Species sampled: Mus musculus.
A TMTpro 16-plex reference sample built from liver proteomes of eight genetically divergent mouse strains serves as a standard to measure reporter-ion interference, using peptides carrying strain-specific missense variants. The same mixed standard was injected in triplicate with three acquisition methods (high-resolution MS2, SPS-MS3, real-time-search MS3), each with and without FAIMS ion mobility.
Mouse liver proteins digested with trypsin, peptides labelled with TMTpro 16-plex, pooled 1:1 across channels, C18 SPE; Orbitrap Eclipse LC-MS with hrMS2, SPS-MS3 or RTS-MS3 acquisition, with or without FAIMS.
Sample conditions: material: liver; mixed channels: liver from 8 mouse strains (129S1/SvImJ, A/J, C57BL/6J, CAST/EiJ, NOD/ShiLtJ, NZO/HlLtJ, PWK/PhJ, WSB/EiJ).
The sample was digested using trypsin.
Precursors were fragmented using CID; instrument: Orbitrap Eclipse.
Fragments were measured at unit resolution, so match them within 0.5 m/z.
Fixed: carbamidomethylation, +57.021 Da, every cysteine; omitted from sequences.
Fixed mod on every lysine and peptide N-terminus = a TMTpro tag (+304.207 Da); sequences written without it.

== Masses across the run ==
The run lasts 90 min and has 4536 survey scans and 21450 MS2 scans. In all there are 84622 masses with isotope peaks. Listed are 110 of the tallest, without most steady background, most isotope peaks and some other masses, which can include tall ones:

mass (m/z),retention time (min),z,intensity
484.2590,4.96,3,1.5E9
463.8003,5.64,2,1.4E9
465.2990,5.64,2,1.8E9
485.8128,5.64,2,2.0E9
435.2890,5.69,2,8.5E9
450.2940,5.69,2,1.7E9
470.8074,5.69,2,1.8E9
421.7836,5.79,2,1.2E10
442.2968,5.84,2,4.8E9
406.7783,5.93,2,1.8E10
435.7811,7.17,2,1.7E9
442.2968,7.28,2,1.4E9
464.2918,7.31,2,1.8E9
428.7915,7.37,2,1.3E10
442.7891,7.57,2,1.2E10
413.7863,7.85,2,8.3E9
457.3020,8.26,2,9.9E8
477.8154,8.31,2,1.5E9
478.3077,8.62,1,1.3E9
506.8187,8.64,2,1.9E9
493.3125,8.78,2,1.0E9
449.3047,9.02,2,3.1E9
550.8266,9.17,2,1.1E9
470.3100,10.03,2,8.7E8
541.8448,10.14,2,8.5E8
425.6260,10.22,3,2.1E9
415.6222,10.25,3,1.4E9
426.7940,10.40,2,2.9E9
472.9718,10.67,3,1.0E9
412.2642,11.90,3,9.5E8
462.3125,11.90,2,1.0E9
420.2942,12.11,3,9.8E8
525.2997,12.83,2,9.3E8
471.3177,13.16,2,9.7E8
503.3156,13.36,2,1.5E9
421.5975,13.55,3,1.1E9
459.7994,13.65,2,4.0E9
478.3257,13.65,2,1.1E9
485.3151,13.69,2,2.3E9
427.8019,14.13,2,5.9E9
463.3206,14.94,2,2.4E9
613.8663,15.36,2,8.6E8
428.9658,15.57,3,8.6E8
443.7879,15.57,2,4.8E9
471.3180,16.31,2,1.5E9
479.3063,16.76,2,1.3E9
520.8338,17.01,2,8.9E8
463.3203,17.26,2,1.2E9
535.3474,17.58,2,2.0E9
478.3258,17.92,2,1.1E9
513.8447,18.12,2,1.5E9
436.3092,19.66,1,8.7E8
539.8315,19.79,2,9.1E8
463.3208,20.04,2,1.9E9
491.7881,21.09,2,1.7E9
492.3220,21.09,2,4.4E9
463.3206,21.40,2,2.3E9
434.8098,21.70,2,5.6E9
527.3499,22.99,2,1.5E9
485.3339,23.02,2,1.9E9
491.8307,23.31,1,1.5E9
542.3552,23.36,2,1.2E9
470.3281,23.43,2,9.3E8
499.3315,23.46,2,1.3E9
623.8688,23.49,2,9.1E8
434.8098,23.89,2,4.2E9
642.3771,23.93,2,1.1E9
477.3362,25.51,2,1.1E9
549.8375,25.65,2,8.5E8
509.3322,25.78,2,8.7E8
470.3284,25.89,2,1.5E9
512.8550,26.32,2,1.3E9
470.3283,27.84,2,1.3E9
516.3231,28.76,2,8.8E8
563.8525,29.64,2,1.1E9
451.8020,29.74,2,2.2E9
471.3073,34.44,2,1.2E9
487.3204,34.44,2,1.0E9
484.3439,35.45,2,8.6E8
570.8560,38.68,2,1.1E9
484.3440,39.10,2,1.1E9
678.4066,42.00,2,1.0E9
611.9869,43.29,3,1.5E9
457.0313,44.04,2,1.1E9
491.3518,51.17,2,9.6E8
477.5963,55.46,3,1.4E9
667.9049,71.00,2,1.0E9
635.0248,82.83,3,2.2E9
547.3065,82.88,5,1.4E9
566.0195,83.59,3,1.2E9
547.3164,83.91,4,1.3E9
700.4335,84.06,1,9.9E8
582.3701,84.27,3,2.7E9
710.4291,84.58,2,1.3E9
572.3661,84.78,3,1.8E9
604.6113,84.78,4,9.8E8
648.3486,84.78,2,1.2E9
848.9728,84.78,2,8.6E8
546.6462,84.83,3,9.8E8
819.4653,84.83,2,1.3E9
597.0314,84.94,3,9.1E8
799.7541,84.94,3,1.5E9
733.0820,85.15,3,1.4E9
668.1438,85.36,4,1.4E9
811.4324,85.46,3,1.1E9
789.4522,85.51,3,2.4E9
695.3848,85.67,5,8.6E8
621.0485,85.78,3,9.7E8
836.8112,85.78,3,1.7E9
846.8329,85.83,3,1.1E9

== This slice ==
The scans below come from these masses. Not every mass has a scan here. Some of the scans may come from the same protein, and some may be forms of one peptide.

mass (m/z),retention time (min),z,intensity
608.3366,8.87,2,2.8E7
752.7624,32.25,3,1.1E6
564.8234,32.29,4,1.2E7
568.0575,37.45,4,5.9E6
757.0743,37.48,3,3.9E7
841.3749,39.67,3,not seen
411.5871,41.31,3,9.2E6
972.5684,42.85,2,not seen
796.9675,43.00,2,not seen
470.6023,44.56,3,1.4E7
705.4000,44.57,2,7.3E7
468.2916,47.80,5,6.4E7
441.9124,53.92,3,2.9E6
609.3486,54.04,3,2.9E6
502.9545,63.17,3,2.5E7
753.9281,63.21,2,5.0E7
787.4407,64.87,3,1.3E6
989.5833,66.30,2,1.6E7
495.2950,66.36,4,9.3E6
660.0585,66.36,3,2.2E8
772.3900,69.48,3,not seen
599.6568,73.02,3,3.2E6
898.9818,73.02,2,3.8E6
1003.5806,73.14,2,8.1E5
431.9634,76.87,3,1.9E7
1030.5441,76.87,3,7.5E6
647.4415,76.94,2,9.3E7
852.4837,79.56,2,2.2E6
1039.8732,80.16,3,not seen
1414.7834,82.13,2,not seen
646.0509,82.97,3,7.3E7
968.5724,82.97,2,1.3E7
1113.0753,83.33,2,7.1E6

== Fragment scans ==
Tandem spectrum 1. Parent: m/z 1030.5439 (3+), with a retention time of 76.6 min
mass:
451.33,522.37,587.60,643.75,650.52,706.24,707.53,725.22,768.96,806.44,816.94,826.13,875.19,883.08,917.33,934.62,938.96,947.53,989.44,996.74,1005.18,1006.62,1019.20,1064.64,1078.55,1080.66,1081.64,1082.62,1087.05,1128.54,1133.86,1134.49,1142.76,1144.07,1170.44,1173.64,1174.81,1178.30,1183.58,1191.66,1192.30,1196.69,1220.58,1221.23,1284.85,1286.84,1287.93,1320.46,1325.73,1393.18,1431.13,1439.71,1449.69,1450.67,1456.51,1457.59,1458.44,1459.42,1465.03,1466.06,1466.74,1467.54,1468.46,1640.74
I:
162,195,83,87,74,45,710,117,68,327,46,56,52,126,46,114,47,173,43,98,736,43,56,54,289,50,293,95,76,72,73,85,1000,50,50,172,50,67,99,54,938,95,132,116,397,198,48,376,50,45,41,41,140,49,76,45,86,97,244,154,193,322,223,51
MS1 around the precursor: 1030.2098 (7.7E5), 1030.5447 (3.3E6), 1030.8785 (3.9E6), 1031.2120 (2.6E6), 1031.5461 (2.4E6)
Best candidate: TSRPENAIIYSNNEDFQVGQAK
Confidence: confident
Source protein: Transketolase (Tkt, P40142)
Matched peaks: 451.33 -> y1 | 522.37 -> y2 | 587.60 -> b8(2+) | 643.75 -> b9(2+) | 650.52 -> y3 | 707.53 -> y4 | 806.44 -> y5 | 816.94 -> b12-18(2+) | 826.13 -> b12(2+) | 883.08 -> b13(2+) | 934.62 -> y6 | 947.53 -> b14(2+) | 989.44 -> b6 | 1005.18 -> b15(2+) | 1006.62 -> y15-18(2+) | 1064.64 -> y7-17 | 1078.55 -> b16(2+) | 1081.64 -> y7 | 1082.62 -> y7 13C | 1142.76 -> b17(2+) | 1173.64 -> b8 | 1174.81 -> b8 13C | 1183.58 -> b18-17(2+) or b18-18(2+) | 1192.30 -> b18(2+) | 1196.69 -> y8 | 1220.58 -> b19(2+) | 1221.23 -> y19(2+) | 1284.85 -> b20(2+) | 1286.84 -> b9 | 1287.93 -> b9 13C | 1320.46 -> b21(2+) | 1325.73 -> y9 | 1439.71 -> y10 | 1449.69 -> b10 | 1450.67 -> b10 13C | 1640.74 -> y12

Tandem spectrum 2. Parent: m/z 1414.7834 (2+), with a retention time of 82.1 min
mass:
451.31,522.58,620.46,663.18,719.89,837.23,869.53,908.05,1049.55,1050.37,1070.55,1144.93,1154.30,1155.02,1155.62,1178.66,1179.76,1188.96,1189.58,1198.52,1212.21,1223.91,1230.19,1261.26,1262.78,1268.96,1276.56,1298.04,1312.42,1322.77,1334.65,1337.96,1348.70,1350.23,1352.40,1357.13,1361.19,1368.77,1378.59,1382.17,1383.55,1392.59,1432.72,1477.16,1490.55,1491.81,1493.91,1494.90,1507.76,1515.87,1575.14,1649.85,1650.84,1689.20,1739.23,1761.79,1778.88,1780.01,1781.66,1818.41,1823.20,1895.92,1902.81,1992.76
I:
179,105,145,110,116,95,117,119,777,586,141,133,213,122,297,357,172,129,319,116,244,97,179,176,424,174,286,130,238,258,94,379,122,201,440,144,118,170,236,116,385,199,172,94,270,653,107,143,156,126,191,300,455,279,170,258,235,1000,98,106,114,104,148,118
Best candidate: TITVSQDEGVRPSTTMQGLAK with an M+1 precursor
Confidence: fairly confident
Source protein: 3-ketoacyl-CoA thiolase B, peroxisomal (Acaa1b, Q8VCH0) (or a close relative)
Matched peaks: 451.31 -> y1 | 620.46 -> b3 | 1049.55 -> b7 | 1050.37 -> b7 13C | 1155.02 -> y19(2+) | 1178.66 -> b8 | 1179.76 -> b8 13C | 1189.58 -> b20(2+) | 1334.65 -> b10 | 1337.96 -> y10 | 1493.91 -> y11 | 1649.85 -> y13 | 1778.88 -> y14

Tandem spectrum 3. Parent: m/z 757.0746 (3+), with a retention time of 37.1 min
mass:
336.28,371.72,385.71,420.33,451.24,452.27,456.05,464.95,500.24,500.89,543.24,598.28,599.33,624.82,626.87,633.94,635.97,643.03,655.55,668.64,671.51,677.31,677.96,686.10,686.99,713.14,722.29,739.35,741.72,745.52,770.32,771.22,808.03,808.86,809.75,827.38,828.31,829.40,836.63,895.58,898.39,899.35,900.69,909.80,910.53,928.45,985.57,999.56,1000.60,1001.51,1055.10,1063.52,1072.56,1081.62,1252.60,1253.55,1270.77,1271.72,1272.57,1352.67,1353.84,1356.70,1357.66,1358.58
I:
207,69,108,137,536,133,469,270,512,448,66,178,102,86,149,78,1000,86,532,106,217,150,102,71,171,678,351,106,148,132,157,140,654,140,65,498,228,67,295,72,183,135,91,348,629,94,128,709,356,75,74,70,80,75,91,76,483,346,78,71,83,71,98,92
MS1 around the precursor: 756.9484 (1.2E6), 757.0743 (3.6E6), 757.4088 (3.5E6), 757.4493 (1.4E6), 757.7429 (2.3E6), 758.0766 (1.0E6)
Best candidate: THQVSAAPTSSAGDGFK
Confidence: confident
Source protein: Sterol carrier protein 2 (Scp2, P32020)
Matched peaks: 336.28 -> b3(2+) | 385.71 -> b4(2+) or y4(2+) | 451.24 -> y1 | 452.27 -> y1 13C | 464.95 -> b6(2+) | 500.24 -> b7(2+) | 543.24 -> b2 | 598.28 -> y2 | 626.87 -> y10-18(2+) | 633.94 -> b10-18(2+) | 635.97 -> y10(2+) | 643.03 -> b10(2+) | 671.51 -> y11(2+) | 677.31 -> b11-18(2+) | 722.29 -> b12(2+) | 770.32 -> y4 | 808.03 -> b14(2+) | 827.38 -> y5 | 828.31 -> y5 13C | 836.63 -> b15(2+) | 898.39 -> y6 | 899.35 -> y6 13C | 909.80 -> b16(2+) | 928.45 -> b6 | 985.57 -> y7 | 999.56 -> b7 | 1000.60 -> b7 13C | 1072.56 -> y8 | 1252.60 -> y10-18 | 1270.77 -> y10 | 1271.72 -> y10 13C

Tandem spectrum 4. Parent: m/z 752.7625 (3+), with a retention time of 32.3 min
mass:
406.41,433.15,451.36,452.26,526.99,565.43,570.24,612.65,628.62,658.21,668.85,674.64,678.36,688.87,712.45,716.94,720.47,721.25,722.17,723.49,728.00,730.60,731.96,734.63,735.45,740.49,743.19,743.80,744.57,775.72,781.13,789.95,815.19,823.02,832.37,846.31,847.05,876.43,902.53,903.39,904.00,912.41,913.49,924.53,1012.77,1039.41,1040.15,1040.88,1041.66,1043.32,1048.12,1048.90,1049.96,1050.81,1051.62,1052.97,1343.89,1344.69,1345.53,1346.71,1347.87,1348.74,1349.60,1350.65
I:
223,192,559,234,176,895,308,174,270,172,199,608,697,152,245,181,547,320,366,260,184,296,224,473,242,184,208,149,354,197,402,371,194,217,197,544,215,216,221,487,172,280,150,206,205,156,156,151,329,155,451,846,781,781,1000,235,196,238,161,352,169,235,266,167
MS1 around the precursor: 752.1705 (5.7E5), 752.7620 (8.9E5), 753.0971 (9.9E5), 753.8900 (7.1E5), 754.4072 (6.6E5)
Best candidate: QHLQIQSSQSHLNK
Confidence: confident
Source protein: Glycine N-acyltransferase (Glyat, Q91XE0)
Matched peaks: 406.41 -> b4(2+) | 433.15 -> b1 or y1-18 | 451.36 -> y1 | 452.26 -> y1 13C | 526.99 -> b6(2+) or b11(3+) | 565.43 -> y2 | 570.24 -> b2 or b7(2+) | 668.85 -> b9-18(2+) | 678.36 -> y3 | 712.45 -> b10-18(2+) | 723.49 -> y10(2+) | 781.13 -> b11-18(2+) | 789.95 -> b11(2+) | 846.31 -> b12(2+) | 902.53 -> y5 | 903.39 -> b13(2+) | 912.41 -> y13(2+) | 924.53 -> b5

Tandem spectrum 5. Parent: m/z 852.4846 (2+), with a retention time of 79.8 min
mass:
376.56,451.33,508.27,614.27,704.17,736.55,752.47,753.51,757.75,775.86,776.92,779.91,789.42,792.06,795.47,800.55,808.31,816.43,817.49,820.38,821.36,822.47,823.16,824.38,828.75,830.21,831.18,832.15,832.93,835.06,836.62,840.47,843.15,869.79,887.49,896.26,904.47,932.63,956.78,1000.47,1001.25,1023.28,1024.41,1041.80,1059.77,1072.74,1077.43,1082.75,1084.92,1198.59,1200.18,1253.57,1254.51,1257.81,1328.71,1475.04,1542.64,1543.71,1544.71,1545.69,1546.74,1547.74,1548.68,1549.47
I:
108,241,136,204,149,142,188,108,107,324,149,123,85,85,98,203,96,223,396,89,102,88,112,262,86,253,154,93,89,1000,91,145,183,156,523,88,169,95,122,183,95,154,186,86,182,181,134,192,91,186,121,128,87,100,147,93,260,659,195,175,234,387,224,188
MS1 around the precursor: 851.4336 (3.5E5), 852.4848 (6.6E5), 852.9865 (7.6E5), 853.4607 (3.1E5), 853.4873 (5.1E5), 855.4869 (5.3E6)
Best candidate: AAEQISWYK
Confidence: confident
Source protein: Acyl-CoA synthetase short-chain family member 3, mitochondrial (Acss3, Q14DH7)
Matched peaks: 451.33 -> y1 | 614.27 -> y2 | 800.55 -> y3 | 817.49 -> b5 | 887.49 -> y4 | 904.47 -> b6 | 1000.47 -> y5 | 1253.57 -> b8 | 1254.51 -> b8 13C | 1257.81 -> y7 | 1328.71 -> y8

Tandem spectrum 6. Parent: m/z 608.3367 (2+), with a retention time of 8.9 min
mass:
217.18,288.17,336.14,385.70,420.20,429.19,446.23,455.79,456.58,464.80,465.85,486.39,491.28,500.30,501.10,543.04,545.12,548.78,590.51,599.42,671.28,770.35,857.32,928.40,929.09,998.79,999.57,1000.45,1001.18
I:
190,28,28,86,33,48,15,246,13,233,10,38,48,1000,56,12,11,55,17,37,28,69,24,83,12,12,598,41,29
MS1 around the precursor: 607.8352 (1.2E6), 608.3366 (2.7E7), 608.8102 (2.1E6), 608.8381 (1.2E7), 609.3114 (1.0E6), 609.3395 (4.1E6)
Compared with scan 3, the neutral mass is about 1053.54 Da lighter. Recurring here: that scan's b6, b6(2+), b7 and b7(2+). Moved by the same mass: that scan's y10 to 217.18 (y2 here).
Best candidate: THQVSAAPT
Confidence: confident
Source protein: Sterol carrier protein 2 (Scp2, P32020)
Matched peaks: 217.18 -> y2 | 288.17 -> y3 | 385.70 -> b4(2+) | 455.79 -> b6-18(2+) | 464.80 -> b6(2+) | 500.30 -> b7(2+) | 548.78 -> b8(2+) | 599.42 -> p-18(2+) | 671.28 -> b3 | 770.35 -> b4 | 857.32 -> b5 | 928.40 -> b6 | 999.57 -> b7 | 1000.45 -> b7 13C

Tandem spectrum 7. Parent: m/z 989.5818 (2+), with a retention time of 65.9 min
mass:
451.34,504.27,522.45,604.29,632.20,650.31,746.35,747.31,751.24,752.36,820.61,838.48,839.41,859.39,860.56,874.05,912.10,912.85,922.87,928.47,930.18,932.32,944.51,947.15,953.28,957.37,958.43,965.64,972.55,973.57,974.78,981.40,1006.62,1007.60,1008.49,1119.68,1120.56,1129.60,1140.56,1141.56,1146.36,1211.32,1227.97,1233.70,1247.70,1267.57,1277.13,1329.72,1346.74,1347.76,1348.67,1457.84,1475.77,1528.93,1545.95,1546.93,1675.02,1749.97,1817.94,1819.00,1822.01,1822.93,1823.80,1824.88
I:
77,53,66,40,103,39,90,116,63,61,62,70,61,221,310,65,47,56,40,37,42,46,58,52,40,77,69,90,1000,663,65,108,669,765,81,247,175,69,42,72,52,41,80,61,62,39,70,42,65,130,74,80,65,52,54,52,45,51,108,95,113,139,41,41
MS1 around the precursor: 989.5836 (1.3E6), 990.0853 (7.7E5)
Best candidate: GAAQNIIPASTGAAK
Confidence: confident
Source protein: Glyceraldehyde-3-phosphate dehydrogenase (Gapdh, P16858)
Matched peaks: 451.34 -> y1 | 504.27 -> b3 | 522.45 -> y2 | 604.29 -> a4 | 650.31 -> y4 | 746.35 -> b5 | 838.48 -> y6 | 859.39 -> b6 | 972.55 -> b7 | 973.57 -> b7 13C | 981.40 -> p-17(2+) | 1006.62 -> y8 | 1119.68 -> y9 | 1120.56 -> y9 13C | 1140.56 -> b9 | 1329.72 -> y11-17 | 1346.74 -> y11 | 1457.84 -> y12-17 | 1528.93 -> y13-17 | 1545.95 -> y13 | 1546.93 -> y13 13C

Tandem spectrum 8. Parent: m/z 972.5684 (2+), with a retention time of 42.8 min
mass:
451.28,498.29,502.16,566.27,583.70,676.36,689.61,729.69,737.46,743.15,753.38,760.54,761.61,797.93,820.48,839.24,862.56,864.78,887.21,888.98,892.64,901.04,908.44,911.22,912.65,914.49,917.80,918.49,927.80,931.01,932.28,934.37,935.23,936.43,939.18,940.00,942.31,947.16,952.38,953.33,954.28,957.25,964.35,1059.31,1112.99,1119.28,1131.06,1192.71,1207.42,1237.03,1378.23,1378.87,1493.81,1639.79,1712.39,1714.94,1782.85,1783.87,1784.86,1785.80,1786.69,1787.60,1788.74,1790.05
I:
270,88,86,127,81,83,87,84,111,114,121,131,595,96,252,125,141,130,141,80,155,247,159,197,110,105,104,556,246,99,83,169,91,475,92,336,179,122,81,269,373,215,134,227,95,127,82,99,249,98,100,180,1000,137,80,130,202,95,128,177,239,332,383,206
Best candidate: KSEVYYDK
Confidence: confident
Source protein: 11-beta-hydroxysteroid dehydrogenase 1 (Hsd11b1, P50172)
Matched peaks: 451.28 -> y1 | 566.27 -> y2 | 737.46 -> b1 | 892.64 -> y4 | 936.43 -> b3-17 | 953.33 -> b3 | 1207.42 -> y7 | 1378.87 -> b6 | 1493.81 -> b7

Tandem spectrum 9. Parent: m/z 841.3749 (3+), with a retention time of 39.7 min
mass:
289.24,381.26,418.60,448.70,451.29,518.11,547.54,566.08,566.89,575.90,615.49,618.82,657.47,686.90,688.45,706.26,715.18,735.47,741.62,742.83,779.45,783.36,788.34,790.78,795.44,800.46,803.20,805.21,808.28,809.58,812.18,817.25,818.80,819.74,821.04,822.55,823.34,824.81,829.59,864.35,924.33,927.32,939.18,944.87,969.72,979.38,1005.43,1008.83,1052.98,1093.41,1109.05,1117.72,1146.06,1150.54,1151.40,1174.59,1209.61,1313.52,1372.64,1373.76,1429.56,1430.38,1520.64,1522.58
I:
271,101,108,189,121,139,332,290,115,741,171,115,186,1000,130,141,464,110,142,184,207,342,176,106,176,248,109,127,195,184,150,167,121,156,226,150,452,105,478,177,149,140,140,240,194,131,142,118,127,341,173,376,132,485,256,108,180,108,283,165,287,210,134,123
Best candidate: NMGGPYGGGNYGPGGSGGS[+27.9949]GGYGGR
Confidence: doubtful
Source protein: Heterogeneous nuclear ribonucleoproteins A2/B1 (Hnrnpa2b1, O88569), if the peptide is right
Matched peaks: 289.24 -> y3 | 547.54 -> y13(2+) | 566.08 -> y6 | 566.89 -> y6 13C | 575.90 -> y14(2+) | 657.47 -> y15(2+) | 686.90 -> b11(2+) | 715.18 -> b12(2+) | 742.83 -> y17(2+) | 783.36 -> b14-18(2+) | 795.44 -> y9 | 821.04 -> b15(2+) | 864.35 -> b16(2+) or y10-18 | 924.33 -> b6 | 939.18 -> y11 | 979.38 -> b19(2+) or y12-17 | 1093.41 -> y13 | 1117.72 -> b22(2+) | 1146.06 -> b23(2+) | 1150.54 -> y14 | 1151.40 -> y14 13C | 1174.59 -> b24(2+) | 1209.61 -> b10 | 1313.52 -> y15 | 1372.64 -> b11 | 1373.76 -> b11 13C | 1429.56 -> b12 | 1430.38 -> b12 13C

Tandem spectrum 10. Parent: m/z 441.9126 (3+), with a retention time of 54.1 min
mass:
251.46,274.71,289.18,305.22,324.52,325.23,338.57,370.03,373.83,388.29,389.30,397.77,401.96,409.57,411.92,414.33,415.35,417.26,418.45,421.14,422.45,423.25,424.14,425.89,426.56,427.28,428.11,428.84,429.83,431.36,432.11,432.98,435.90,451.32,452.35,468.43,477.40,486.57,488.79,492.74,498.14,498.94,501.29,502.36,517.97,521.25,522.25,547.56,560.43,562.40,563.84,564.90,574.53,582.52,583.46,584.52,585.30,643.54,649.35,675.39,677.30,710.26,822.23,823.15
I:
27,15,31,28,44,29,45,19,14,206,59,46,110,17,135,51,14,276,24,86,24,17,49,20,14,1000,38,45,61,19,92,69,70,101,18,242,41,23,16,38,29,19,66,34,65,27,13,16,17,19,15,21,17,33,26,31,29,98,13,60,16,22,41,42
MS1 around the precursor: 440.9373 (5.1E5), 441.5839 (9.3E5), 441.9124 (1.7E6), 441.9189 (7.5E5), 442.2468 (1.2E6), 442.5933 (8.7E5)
Best candidate: DTPGFIVN[+0.9840]R
Confidence: doubtful
Source protein: Hydroxyacyl-coenzyme A dehydrogenase, mitochondrial (Hadh, Q61425), if the peptide is right
Matched peaks: 325.23 -> y5(2+) | 411.92 -> b5(2+) | 468.43 -> b6(2+) | 521.25 -> b2 | 675.39 -> b4

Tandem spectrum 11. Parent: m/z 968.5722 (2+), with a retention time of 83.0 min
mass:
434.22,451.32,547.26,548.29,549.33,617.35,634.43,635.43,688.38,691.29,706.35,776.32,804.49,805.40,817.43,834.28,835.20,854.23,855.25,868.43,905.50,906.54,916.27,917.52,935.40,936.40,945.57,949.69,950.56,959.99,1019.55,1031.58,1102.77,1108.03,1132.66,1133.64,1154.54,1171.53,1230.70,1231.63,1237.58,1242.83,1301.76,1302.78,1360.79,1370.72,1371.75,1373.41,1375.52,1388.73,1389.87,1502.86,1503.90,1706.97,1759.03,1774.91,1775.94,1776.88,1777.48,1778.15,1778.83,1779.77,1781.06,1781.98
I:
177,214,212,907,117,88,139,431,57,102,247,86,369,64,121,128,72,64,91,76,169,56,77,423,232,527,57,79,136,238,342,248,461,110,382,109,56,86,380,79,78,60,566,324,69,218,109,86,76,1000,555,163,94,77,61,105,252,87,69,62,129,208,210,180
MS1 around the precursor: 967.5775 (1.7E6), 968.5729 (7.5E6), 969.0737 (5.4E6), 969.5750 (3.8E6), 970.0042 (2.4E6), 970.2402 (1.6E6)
Best candidate: EISGIINAQASPK
Confidence: confident
Source protein: 11-beta-hydroxysteroid dehydrogenase 1 (Hsd11b1, P50172)
Matched peaks: 434.22 -> b1 | 451.32 -> y1 | 547.26 -> b2 | 548.29 -> y2 | 549.33 -> y2 13C | 617.35 -> y3-18 or b3-17 | 634.43 -> b3 | 635.43 -> y3 | 688.38 -> y4-18 | 691.29 -> b4 | 706.35 -> y4 | 804.49 -> b5 | 805.40 -> b5 13C | 817.43 -> y5-17 | 905.50 -> y6 | 906.54 -> y6 13C | 917.52 -> b6 | 1019.55 -> y7 | 1031.58 -> b7 | 1102.77 -> b8 | 1132.66 -> y8 | 1133.64 -> y8 13C | 1230.70 -> b9 | 1231.63 -> b9 13C | 1301.76 -> b10 | 1302.78 -> y10 | 1360.79 -> a11 | 1370.72 -> b11-18 | 1388.73 -> b11 | 1502.86 -> y12 | 1503.90 -> y12 13C

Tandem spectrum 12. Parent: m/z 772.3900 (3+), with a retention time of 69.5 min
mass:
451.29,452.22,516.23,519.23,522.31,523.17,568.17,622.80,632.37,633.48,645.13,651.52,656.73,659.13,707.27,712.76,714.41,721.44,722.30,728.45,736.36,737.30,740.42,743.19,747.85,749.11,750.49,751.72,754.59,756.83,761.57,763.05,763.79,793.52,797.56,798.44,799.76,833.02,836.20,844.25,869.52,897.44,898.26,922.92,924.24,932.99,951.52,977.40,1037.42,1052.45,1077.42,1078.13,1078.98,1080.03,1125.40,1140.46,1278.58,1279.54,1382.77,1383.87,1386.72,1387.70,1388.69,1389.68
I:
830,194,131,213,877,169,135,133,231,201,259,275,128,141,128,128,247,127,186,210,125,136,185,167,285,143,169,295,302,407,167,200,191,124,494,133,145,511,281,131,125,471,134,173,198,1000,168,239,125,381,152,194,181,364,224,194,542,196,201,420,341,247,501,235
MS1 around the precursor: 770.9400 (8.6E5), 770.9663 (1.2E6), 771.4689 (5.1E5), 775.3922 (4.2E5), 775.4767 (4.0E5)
Best candidate: ET[+27.9949]DGSETPEPFAAEAK
Confidence: tentative
Could also be: ETDGS[+27.9949]ETPEPFAAEAK - doubtful
Source protein: Staphylococcal nuclease domain-containing protein 1 (Snd1, Q78PY7)
Matched peaks, taking the likeliest candidate: 451.29 -> y1 | 452.22 -> y1 13C | 522.31 -> y2 | 523.17 -> y2 13C | 632.37 -> y9(2+) | 651.52 -> y3 | 722.30 -> y4 | 747.85 -> y11(2+) | 793.52 -> y5 | 797.56 -> b12(2+) | 833.02 -> b13(2+) | 897.44 -> b14(2+) | 932.99 -> b15(2+) | 951.52 -> b6 | 1052.45 -> b7 | 1278.58 -> b9 | 1279.54 -> b9 13C

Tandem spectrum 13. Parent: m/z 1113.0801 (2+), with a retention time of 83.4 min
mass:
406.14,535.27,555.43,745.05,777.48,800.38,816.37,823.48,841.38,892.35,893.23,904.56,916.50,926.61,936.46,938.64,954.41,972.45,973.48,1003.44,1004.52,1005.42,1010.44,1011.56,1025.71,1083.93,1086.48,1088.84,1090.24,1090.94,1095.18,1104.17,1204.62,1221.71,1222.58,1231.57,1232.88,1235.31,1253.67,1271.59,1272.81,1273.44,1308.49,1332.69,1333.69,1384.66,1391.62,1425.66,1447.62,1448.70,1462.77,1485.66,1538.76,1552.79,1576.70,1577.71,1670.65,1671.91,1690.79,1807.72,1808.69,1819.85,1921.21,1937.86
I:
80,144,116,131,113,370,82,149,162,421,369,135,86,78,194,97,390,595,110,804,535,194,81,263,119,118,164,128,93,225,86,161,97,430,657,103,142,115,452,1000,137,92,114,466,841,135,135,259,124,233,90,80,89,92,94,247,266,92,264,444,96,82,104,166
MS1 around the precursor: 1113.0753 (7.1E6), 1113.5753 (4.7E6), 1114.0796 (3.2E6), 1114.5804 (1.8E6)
Best candidate: IHGQTIPSDGDIFTYTR
Confidence: confident
Source protein: Aldehyde dehydrogenase 1A1 (Aldh1a1, P24549)
Matched peaks: 535.27 -> y9-18(2+) | 555.43 -> b2 | 800.38 -> y6 | 823.48 -> b5-18 | 841.38 -> b5 | 904.56 -> y16(2+) | 926.61 -> a6 | 936.46 -> b6-18 | 954.41 -> b6 | 972.45 -> y8 | 973.48 -> y8 13C | 1104.17 -> p-18(2+) | 1253.67 -> b9 | 1271.59 -> y11 | 1384.66 -> y12 | 1425.66 -> b11 | 1485.66 -> y13 | 1538.76 -> b12 | 1670.65 -> y15 | 1807.72 -> y16 | 1808.69 -> y16 13C

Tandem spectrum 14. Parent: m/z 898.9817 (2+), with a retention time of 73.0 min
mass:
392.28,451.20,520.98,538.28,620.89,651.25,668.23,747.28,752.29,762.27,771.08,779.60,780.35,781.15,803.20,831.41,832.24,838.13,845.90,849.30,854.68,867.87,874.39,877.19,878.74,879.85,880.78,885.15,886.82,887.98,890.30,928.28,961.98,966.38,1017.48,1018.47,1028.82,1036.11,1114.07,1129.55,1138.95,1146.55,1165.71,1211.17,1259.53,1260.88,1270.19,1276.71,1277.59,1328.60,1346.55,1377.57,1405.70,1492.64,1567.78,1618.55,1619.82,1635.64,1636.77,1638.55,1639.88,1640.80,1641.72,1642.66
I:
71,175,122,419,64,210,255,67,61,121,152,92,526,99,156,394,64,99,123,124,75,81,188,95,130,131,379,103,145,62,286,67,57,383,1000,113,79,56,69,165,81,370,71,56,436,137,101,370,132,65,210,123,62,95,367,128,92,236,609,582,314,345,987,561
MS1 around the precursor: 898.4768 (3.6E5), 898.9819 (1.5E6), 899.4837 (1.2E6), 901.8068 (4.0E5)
Best candidate: SEFYADEISK
Confidence: confident
Source protein: Acyl-coenzyme A thioesterase 2, mitochondrial (Acot2, Q9QYR9) (or a close relative)
Matched peaks: 392.28 -> b1 | 451.20 -> y1 | 538.28 -> y2 | 651.25 -> y3 or b3-17 | 668.23 -> b3 | 780.35 -> y4 | 781.15 -> y4 13C | 831.41 -> b4 | 832.24 -> b4 13C | 874.39 -> a5 | 966.38 -> y6 | 1017.48 -> b6 | 1018.47 -> b6 13C | 1129.55 -> y7 | 1146.55 -> b7 | 1259.53 -> b8 | 1276.71 -> y8 | 1277.59 -> y8 13C | 1328.60 -> b9-18 | 1346.55 -> b9 | 1405.70 -> y9

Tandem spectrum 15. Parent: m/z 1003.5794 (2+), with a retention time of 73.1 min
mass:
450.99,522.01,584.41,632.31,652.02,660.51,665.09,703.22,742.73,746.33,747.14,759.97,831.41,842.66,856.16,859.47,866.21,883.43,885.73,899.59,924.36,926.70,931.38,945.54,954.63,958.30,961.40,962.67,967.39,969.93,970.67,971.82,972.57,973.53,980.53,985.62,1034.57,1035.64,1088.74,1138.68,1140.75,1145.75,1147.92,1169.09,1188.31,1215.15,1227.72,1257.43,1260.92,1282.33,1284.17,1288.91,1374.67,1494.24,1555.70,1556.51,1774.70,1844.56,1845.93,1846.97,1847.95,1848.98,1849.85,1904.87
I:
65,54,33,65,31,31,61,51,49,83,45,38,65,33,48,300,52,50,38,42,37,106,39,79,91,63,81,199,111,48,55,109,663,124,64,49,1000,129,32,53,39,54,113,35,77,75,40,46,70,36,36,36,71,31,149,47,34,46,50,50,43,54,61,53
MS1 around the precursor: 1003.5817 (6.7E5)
Compared with scan 7, this peptide measures about 28.00 Da heavier. Recurring here: that scan's b5, b6, b7 and b9. Shifted by that mass: scan 7's y8 to 1034.57, y9 to 1147.92, y11 to 1374.67.
Best candidate: GAAQNIIPAST[+27.9949]GAAK
Confidence: leaning
Could also be: GAAQNIIPAS[+27.9949]TGAAK - doubtful
Source protein: Glyceraldehyde-3-phosphate dehydrogenase (Gapdh, P16858), if the peptide is right
Matched peaks, taking the likeliest candidate: 746.33 -> b5 | 747.14 -> b5 13C | 831.41 -> a6 | 859.47 -> b6 | 954.63 -> b7-18 | 972.57 -> b7 | 973.53 -> b7 13C | 1034.57 -> y8 | 1035.64 -> y8 13C | 1140.75 -> b9 | 1147.92 -> y9 | 1227.72 -> b10 | 1374.67 -> y11 | 1555.70 -> b14 | 1556.51 -> b14 13C

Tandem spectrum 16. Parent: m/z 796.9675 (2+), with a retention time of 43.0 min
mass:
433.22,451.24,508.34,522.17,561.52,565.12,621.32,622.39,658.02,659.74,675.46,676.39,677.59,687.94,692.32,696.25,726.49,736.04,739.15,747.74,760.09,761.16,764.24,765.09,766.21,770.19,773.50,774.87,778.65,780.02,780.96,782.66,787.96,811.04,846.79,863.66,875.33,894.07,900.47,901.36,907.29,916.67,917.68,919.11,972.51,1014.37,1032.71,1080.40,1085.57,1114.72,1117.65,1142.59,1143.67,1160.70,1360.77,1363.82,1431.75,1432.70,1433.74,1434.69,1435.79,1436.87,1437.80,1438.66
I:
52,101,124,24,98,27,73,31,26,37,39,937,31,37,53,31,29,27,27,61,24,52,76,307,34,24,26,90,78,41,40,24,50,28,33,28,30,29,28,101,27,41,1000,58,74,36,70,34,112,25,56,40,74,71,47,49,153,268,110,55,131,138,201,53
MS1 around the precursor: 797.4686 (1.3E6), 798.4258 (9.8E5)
Best candidate: QQDPGAALGK
Confidence: confident
Source protein: Acyl-CoA synthetase short-chain family member 3, mitochondrial (Acss3, Q14DH7)
Matched peaks: 451.24 -> y1 | 508.34 -> y2 | 561.52 -> b2 | 621.32 -> y3 | 622.39 -> y3 13C | 675.46 -> y4-17 | 676.39 -> b3 | 677.59 -> b3 13C | 692.32 -> y4 | 773.50 -> b4 | 900.47 -> y7-17 | 901.36 -> b6 | 917.68 -> y7 | 972.51 -> b7 | 1032.71 -> y8 | 1085.57 -> b8 | 1143.67 -> y9-17 | 1160.70 -> y9

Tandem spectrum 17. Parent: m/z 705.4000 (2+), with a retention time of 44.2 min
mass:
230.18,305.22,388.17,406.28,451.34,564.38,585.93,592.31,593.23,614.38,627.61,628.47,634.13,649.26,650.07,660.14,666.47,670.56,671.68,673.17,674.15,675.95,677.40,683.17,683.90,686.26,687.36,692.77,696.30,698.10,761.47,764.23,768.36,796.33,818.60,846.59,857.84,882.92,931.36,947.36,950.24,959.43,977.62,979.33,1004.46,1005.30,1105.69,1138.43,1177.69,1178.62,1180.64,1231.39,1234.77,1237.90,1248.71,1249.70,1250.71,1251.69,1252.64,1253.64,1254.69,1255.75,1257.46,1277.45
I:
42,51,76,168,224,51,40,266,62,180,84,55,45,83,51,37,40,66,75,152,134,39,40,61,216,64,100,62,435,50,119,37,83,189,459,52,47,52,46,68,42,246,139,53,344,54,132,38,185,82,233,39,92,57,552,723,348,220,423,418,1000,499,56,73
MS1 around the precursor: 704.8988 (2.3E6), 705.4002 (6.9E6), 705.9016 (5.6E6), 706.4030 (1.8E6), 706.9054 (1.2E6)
Best candidate: TGEGFYK
Confidence: confident
Source protein: Hydroxyacyl-coenzyme A dehydrogenase, mitochondrial (Hadh, Q61425)
Matched peaks: 406.28 -> b1 | 451.34 -> y1 | 564.38 -> a3 | 592.31 -> b3 | 593.23 -> b3 13C | 614.38 -> y2 | 649.26 -> b4 | 696.30 -> p-18(2+) | 761.47 -> y3 | 796.33 -> b5 | 818.60 -> y4 | 959.43 -> b6 | 1004.46 -> y6 | 1005.30 -> y6 13C

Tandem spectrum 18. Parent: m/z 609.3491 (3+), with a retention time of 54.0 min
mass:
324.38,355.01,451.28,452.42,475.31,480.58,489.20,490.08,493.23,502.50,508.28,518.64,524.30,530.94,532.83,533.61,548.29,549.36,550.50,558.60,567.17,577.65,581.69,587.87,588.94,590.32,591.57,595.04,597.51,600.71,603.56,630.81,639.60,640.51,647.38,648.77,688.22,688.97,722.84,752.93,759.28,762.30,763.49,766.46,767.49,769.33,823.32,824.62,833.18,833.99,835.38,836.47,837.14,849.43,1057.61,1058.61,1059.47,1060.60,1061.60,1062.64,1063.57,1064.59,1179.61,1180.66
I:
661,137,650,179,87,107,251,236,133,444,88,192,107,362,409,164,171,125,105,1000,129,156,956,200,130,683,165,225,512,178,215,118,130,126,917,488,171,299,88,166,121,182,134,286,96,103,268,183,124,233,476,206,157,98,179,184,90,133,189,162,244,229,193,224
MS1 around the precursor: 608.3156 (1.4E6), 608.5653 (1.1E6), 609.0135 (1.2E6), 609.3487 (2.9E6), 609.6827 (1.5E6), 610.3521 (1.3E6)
Best candidate: AVYQGPGSS[+27.9949]PVK
Confidence: fairly confident
Source protein: Catechol O-methyltransferase (Comt, O88587)
Matched peaks: 324.38 -> y3(2+) | 451.28 -> y1 | 452.42 -> y1 13C | 475.31 -> b2 | 489.20 -> b7(2+) | 502.50 -> y7(2+) | 530.94 -> y8(2+) | 532.83 -> b8(2+) | 590.32 -> b9(2+) | 595.04 -> y9(2+) | 603.56 -> p-18(3+) | 647.38 -> y3 | 762.30 -> y4 | 766.46 -> b4 | 767.49 -> b4 13C | 849.43 -> y5 | 1060.60 -> y8 | 1179.61 -> b9

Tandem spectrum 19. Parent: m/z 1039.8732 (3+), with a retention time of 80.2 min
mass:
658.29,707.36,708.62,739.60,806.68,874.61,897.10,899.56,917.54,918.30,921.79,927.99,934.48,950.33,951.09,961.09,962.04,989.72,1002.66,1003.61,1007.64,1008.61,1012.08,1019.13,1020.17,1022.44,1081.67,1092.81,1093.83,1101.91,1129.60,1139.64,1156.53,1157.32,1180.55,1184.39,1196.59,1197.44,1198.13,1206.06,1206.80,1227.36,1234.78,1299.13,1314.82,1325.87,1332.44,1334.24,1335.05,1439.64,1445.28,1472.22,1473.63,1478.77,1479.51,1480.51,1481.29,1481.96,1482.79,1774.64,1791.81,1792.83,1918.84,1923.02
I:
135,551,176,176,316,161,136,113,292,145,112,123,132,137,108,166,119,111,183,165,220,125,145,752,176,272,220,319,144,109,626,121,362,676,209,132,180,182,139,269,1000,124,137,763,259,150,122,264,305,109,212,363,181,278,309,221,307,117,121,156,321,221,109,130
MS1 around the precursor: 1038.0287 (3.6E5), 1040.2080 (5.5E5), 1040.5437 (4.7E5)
Best candidate: TS[+27.9949]RPENAIIYSNNEDFQVGQAK
Confidence: tentative
Could also be: T[+27.9949]SRPENAIIYSNNEDFQVGQAK - doubtful
Source protein: Transketolase (Tkt, P40142), if the peptide is right
Matched peaks, taking the likeliest candidate: 707.36 -> y4 | 739.60 -> b10(2+) | 806.68 -> y5 | 897.10 -> b13(2+) | 917.54 -> y6-17 | 934.48 -> y6 | 1019.13 -> b15(2+) | 1081.67 -> y7 | 1092.81 -> b16(2+) | 1156.53 -> b17(2+) | 1196.59 -> y8 | 1206.06 -> b18(2+) | 1234.78 -> b19(2+) | 1299.13 -> y20(2+) or b20(2+) | 1314.82 -> b9 | 1325.87 -> y9 | 1334.24 -> b21(2+) | 1439.64 -> y10

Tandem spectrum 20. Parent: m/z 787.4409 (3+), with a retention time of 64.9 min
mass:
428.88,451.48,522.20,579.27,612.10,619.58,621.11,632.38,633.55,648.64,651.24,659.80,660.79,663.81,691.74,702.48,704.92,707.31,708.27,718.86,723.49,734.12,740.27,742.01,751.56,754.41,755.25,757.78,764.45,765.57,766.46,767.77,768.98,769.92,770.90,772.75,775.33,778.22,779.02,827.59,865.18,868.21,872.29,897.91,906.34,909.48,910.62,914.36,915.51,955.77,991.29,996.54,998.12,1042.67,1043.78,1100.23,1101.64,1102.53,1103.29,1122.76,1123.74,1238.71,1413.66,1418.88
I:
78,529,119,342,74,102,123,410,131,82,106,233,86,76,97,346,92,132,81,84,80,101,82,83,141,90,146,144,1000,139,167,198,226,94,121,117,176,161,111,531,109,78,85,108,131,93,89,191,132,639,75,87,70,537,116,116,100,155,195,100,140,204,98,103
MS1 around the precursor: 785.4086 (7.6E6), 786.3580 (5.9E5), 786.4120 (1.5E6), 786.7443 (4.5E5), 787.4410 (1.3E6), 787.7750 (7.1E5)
Best candidate: VDLPGQQPVSEQAQQK
Confidence: confident
Source protein: Alpha-2-antiplasmin (Serpinf2, Q61247)
Matched peaks: 451.48 -> y1 | 579.27 -> y2 | 632.38 -> b3 | 633.55 -> b3 13C | 659.80 -> y9(2+) | 663.81 -> b10(2+) | 707.31 -> y3 | 718.86 -> b11-18(2+) | 778.22 -> y4 | 827.59 -> b13(2+) | 865.18 -> y13(2+) | 906.34 -> y5 | 914.36 -> b6 | 915.51 -> b6 13C | 955.77 -> b15(2+) | 1042.67 -> b7 | 1043.78 -> b7 13C | 1238.71 -> b9

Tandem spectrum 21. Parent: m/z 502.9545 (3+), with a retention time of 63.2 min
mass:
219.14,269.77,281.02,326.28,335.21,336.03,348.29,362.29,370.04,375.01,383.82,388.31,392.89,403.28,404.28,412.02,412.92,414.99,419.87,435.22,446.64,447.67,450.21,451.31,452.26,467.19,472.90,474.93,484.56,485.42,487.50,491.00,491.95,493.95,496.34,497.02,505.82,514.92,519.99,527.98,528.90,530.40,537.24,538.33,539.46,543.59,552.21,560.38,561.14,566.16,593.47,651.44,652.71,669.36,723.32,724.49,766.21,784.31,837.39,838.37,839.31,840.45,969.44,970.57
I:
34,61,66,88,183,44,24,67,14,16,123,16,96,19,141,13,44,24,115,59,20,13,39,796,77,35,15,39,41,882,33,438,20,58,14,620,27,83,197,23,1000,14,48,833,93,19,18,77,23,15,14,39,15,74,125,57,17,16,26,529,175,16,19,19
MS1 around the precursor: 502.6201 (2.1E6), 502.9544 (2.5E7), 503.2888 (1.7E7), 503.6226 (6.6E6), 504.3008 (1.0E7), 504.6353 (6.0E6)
Best candidate: VVGYDMSK
Confidence: confident
Source protein: Sterol carrier protein 2 (Scp2, P32020)
Matched peaks: 269.77 -> y2(2+) | 335.21 -> y3(2+) | 362.29 -> b4(2+) | 383.82 -> y4-18(2+) | 392.89 -> y4(2+) | 404.28 -> b1 | 419.87 -> b5(2+) | 451.31 -> y1 | 452.26 -> y1 13C | 485.42 -> b6(2+) | 497.02 -> p-18(3+) | 519.99 -> b7-18(2+) | 528.90 -> b7(2+) | 538.33 -> y2 | 539.46 -> y2 13C | 560.38 -> b3 | 651.44 -> y3-18 | 669.36 -> y3 | 723.32 -> b4 | 724.49 -> b4 13C | 838.37 -> b5 | 839.31 -> b5 13C | 969.44 -> b6

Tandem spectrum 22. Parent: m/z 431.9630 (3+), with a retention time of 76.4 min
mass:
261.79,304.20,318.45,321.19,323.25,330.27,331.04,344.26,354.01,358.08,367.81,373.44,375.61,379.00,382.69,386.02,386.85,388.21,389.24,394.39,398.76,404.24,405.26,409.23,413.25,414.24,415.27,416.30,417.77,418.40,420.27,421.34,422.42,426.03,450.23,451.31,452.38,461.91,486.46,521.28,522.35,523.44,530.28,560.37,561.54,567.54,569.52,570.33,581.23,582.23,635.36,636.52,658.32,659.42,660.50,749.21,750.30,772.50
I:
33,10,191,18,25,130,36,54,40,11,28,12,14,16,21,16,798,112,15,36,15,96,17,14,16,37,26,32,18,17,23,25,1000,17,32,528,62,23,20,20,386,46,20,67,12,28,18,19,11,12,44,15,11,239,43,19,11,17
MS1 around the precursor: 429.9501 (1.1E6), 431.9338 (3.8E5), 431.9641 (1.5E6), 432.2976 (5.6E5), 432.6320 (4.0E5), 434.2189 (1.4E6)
Best candidate: GVVVLAK
Confidence: fairly confident
Source protein: Estradiol 17 beta-dehydrogenase 5 (Akr1c6, P70694)
Matched peaks: 261.79 -> y2(2+) | 318.45 -> y3(2+) | 330.27 -> b4(2+) | 367.81 -> y4(2+) | 386.85 -> b5(2+) | 422.42 -> b6(2+) | 451.31 -> y1 | 452.38 -> y1 13C | 522.35 -> y2 | 523.44 -> y2 13C | 560.37 -> b3 | 561.54 -> b3 13C | 635.36 -> y3 | 636.52 -> y3 13C | 659.42 -> b4 | 660.50 -> b4 13C

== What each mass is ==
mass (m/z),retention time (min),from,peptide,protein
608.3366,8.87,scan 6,THQVSAAPT,Scp2
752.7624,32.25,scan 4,QHLQIQSSQSHLNK,Glyat
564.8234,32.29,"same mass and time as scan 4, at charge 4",QHLQIQSSQSHLNK,Glyat
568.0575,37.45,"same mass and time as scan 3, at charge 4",THQVSAAPTSSAGDGFK,Scp2
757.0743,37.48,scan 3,THQVSAAPTSSAGDGFK,Scp2
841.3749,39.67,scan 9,NMGGPYGGGNYGPGGSGGS[+27.9949]GGYGGR (only a guess),"Hnrnpa2b1, if the peptide is right"
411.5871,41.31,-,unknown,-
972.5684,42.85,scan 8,KSEVYYDK,Hsd11b1
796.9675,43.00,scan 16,QQDPGAALGK,Acss3
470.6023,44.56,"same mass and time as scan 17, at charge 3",TGEGFYK,Hadh
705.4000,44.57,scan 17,TGEGFYK,Hadh
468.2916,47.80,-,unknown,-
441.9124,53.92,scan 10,DTPGFIVN[+0.9840]R (only a guess),"Hadh, if the peptide is right"
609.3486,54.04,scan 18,AVYQGPGSS[+27.9949]PVK,Comt
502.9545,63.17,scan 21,VVGYDMSK,Scp2
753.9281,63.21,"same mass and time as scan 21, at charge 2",VVGYDMSK,Scp2
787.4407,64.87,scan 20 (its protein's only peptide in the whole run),VDLPGQQPVSEQAQQK,Serpinf2 (rests on one peptide)
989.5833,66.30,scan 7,GAAQNIIPASTGAAK,Gapdh
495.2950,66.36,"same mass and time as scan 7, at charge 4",GAAQNIIPASTGAAK,Gapdh
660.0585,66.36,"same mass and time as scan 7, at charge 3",GAAQNIIPASTGAAK,Gapdh
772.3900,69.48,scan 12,ET[+27.9949]DGSETPEPFAAEAK (site uncertain),Snd1
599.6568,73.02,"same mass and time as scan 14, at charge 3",SEFYADEISK,Acot2 (or a close relative)
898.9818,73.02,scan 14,SEFYADEISK,Acot2 (or a close relative)
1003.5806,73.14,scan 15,GAAQNIIPAST[+27.9949]GAAK (uncertain),"Gapdh, if the peptide is right"
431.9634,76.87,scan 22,GVVVLAK,Akr1c6
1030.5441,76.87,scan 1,TSRPENAIIYSNNEDFQVGQAK,Tkt
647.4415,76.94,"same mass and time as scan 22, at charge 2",GVVVLAK,Akr1c6
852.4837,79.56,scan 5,AAEQISWYK,Acss3
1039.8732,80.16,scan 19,TS[+27.9949]RPENAIIYSNNEDFQVGQAK (only a guess),"Tkt, if the peptide is right"
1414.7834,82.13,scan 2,TITVSQDEGVRPSTTMQGLAK with an M+1 precursor,Acaa1b (or a close relative)
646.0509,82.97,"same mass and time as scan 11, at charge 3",EISGIINAQASPK,Hsd11b1
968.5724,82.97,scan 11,EISGIINAQASPK,Hsd11b1
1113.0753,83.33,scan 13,IHGQTIPSDGDIFTYTR,Aldh1a1

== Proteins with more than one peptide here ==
- Scans 3, 6 and 21: 3 peptides of Sterol carrier protein 2 (Scp2, P32020). These scans cover residues 275-282 and 416-432 of its 547 residues.
- Scans 5 and 16: 2 peptides of Acyl-CoA synthetase short-chain family member 3, mitochondrial (Acss3, Q14DH7). These scans cover residues 75-83 and 397-406 of its 682 residues.
- Scans 8 and 11: 2 peptides of 11-beta-hydroxysteroid dehydrogenase 1 (Hsd11b1, P50172). These scans cover residues 226-238 and 253-260 of its 292 residues.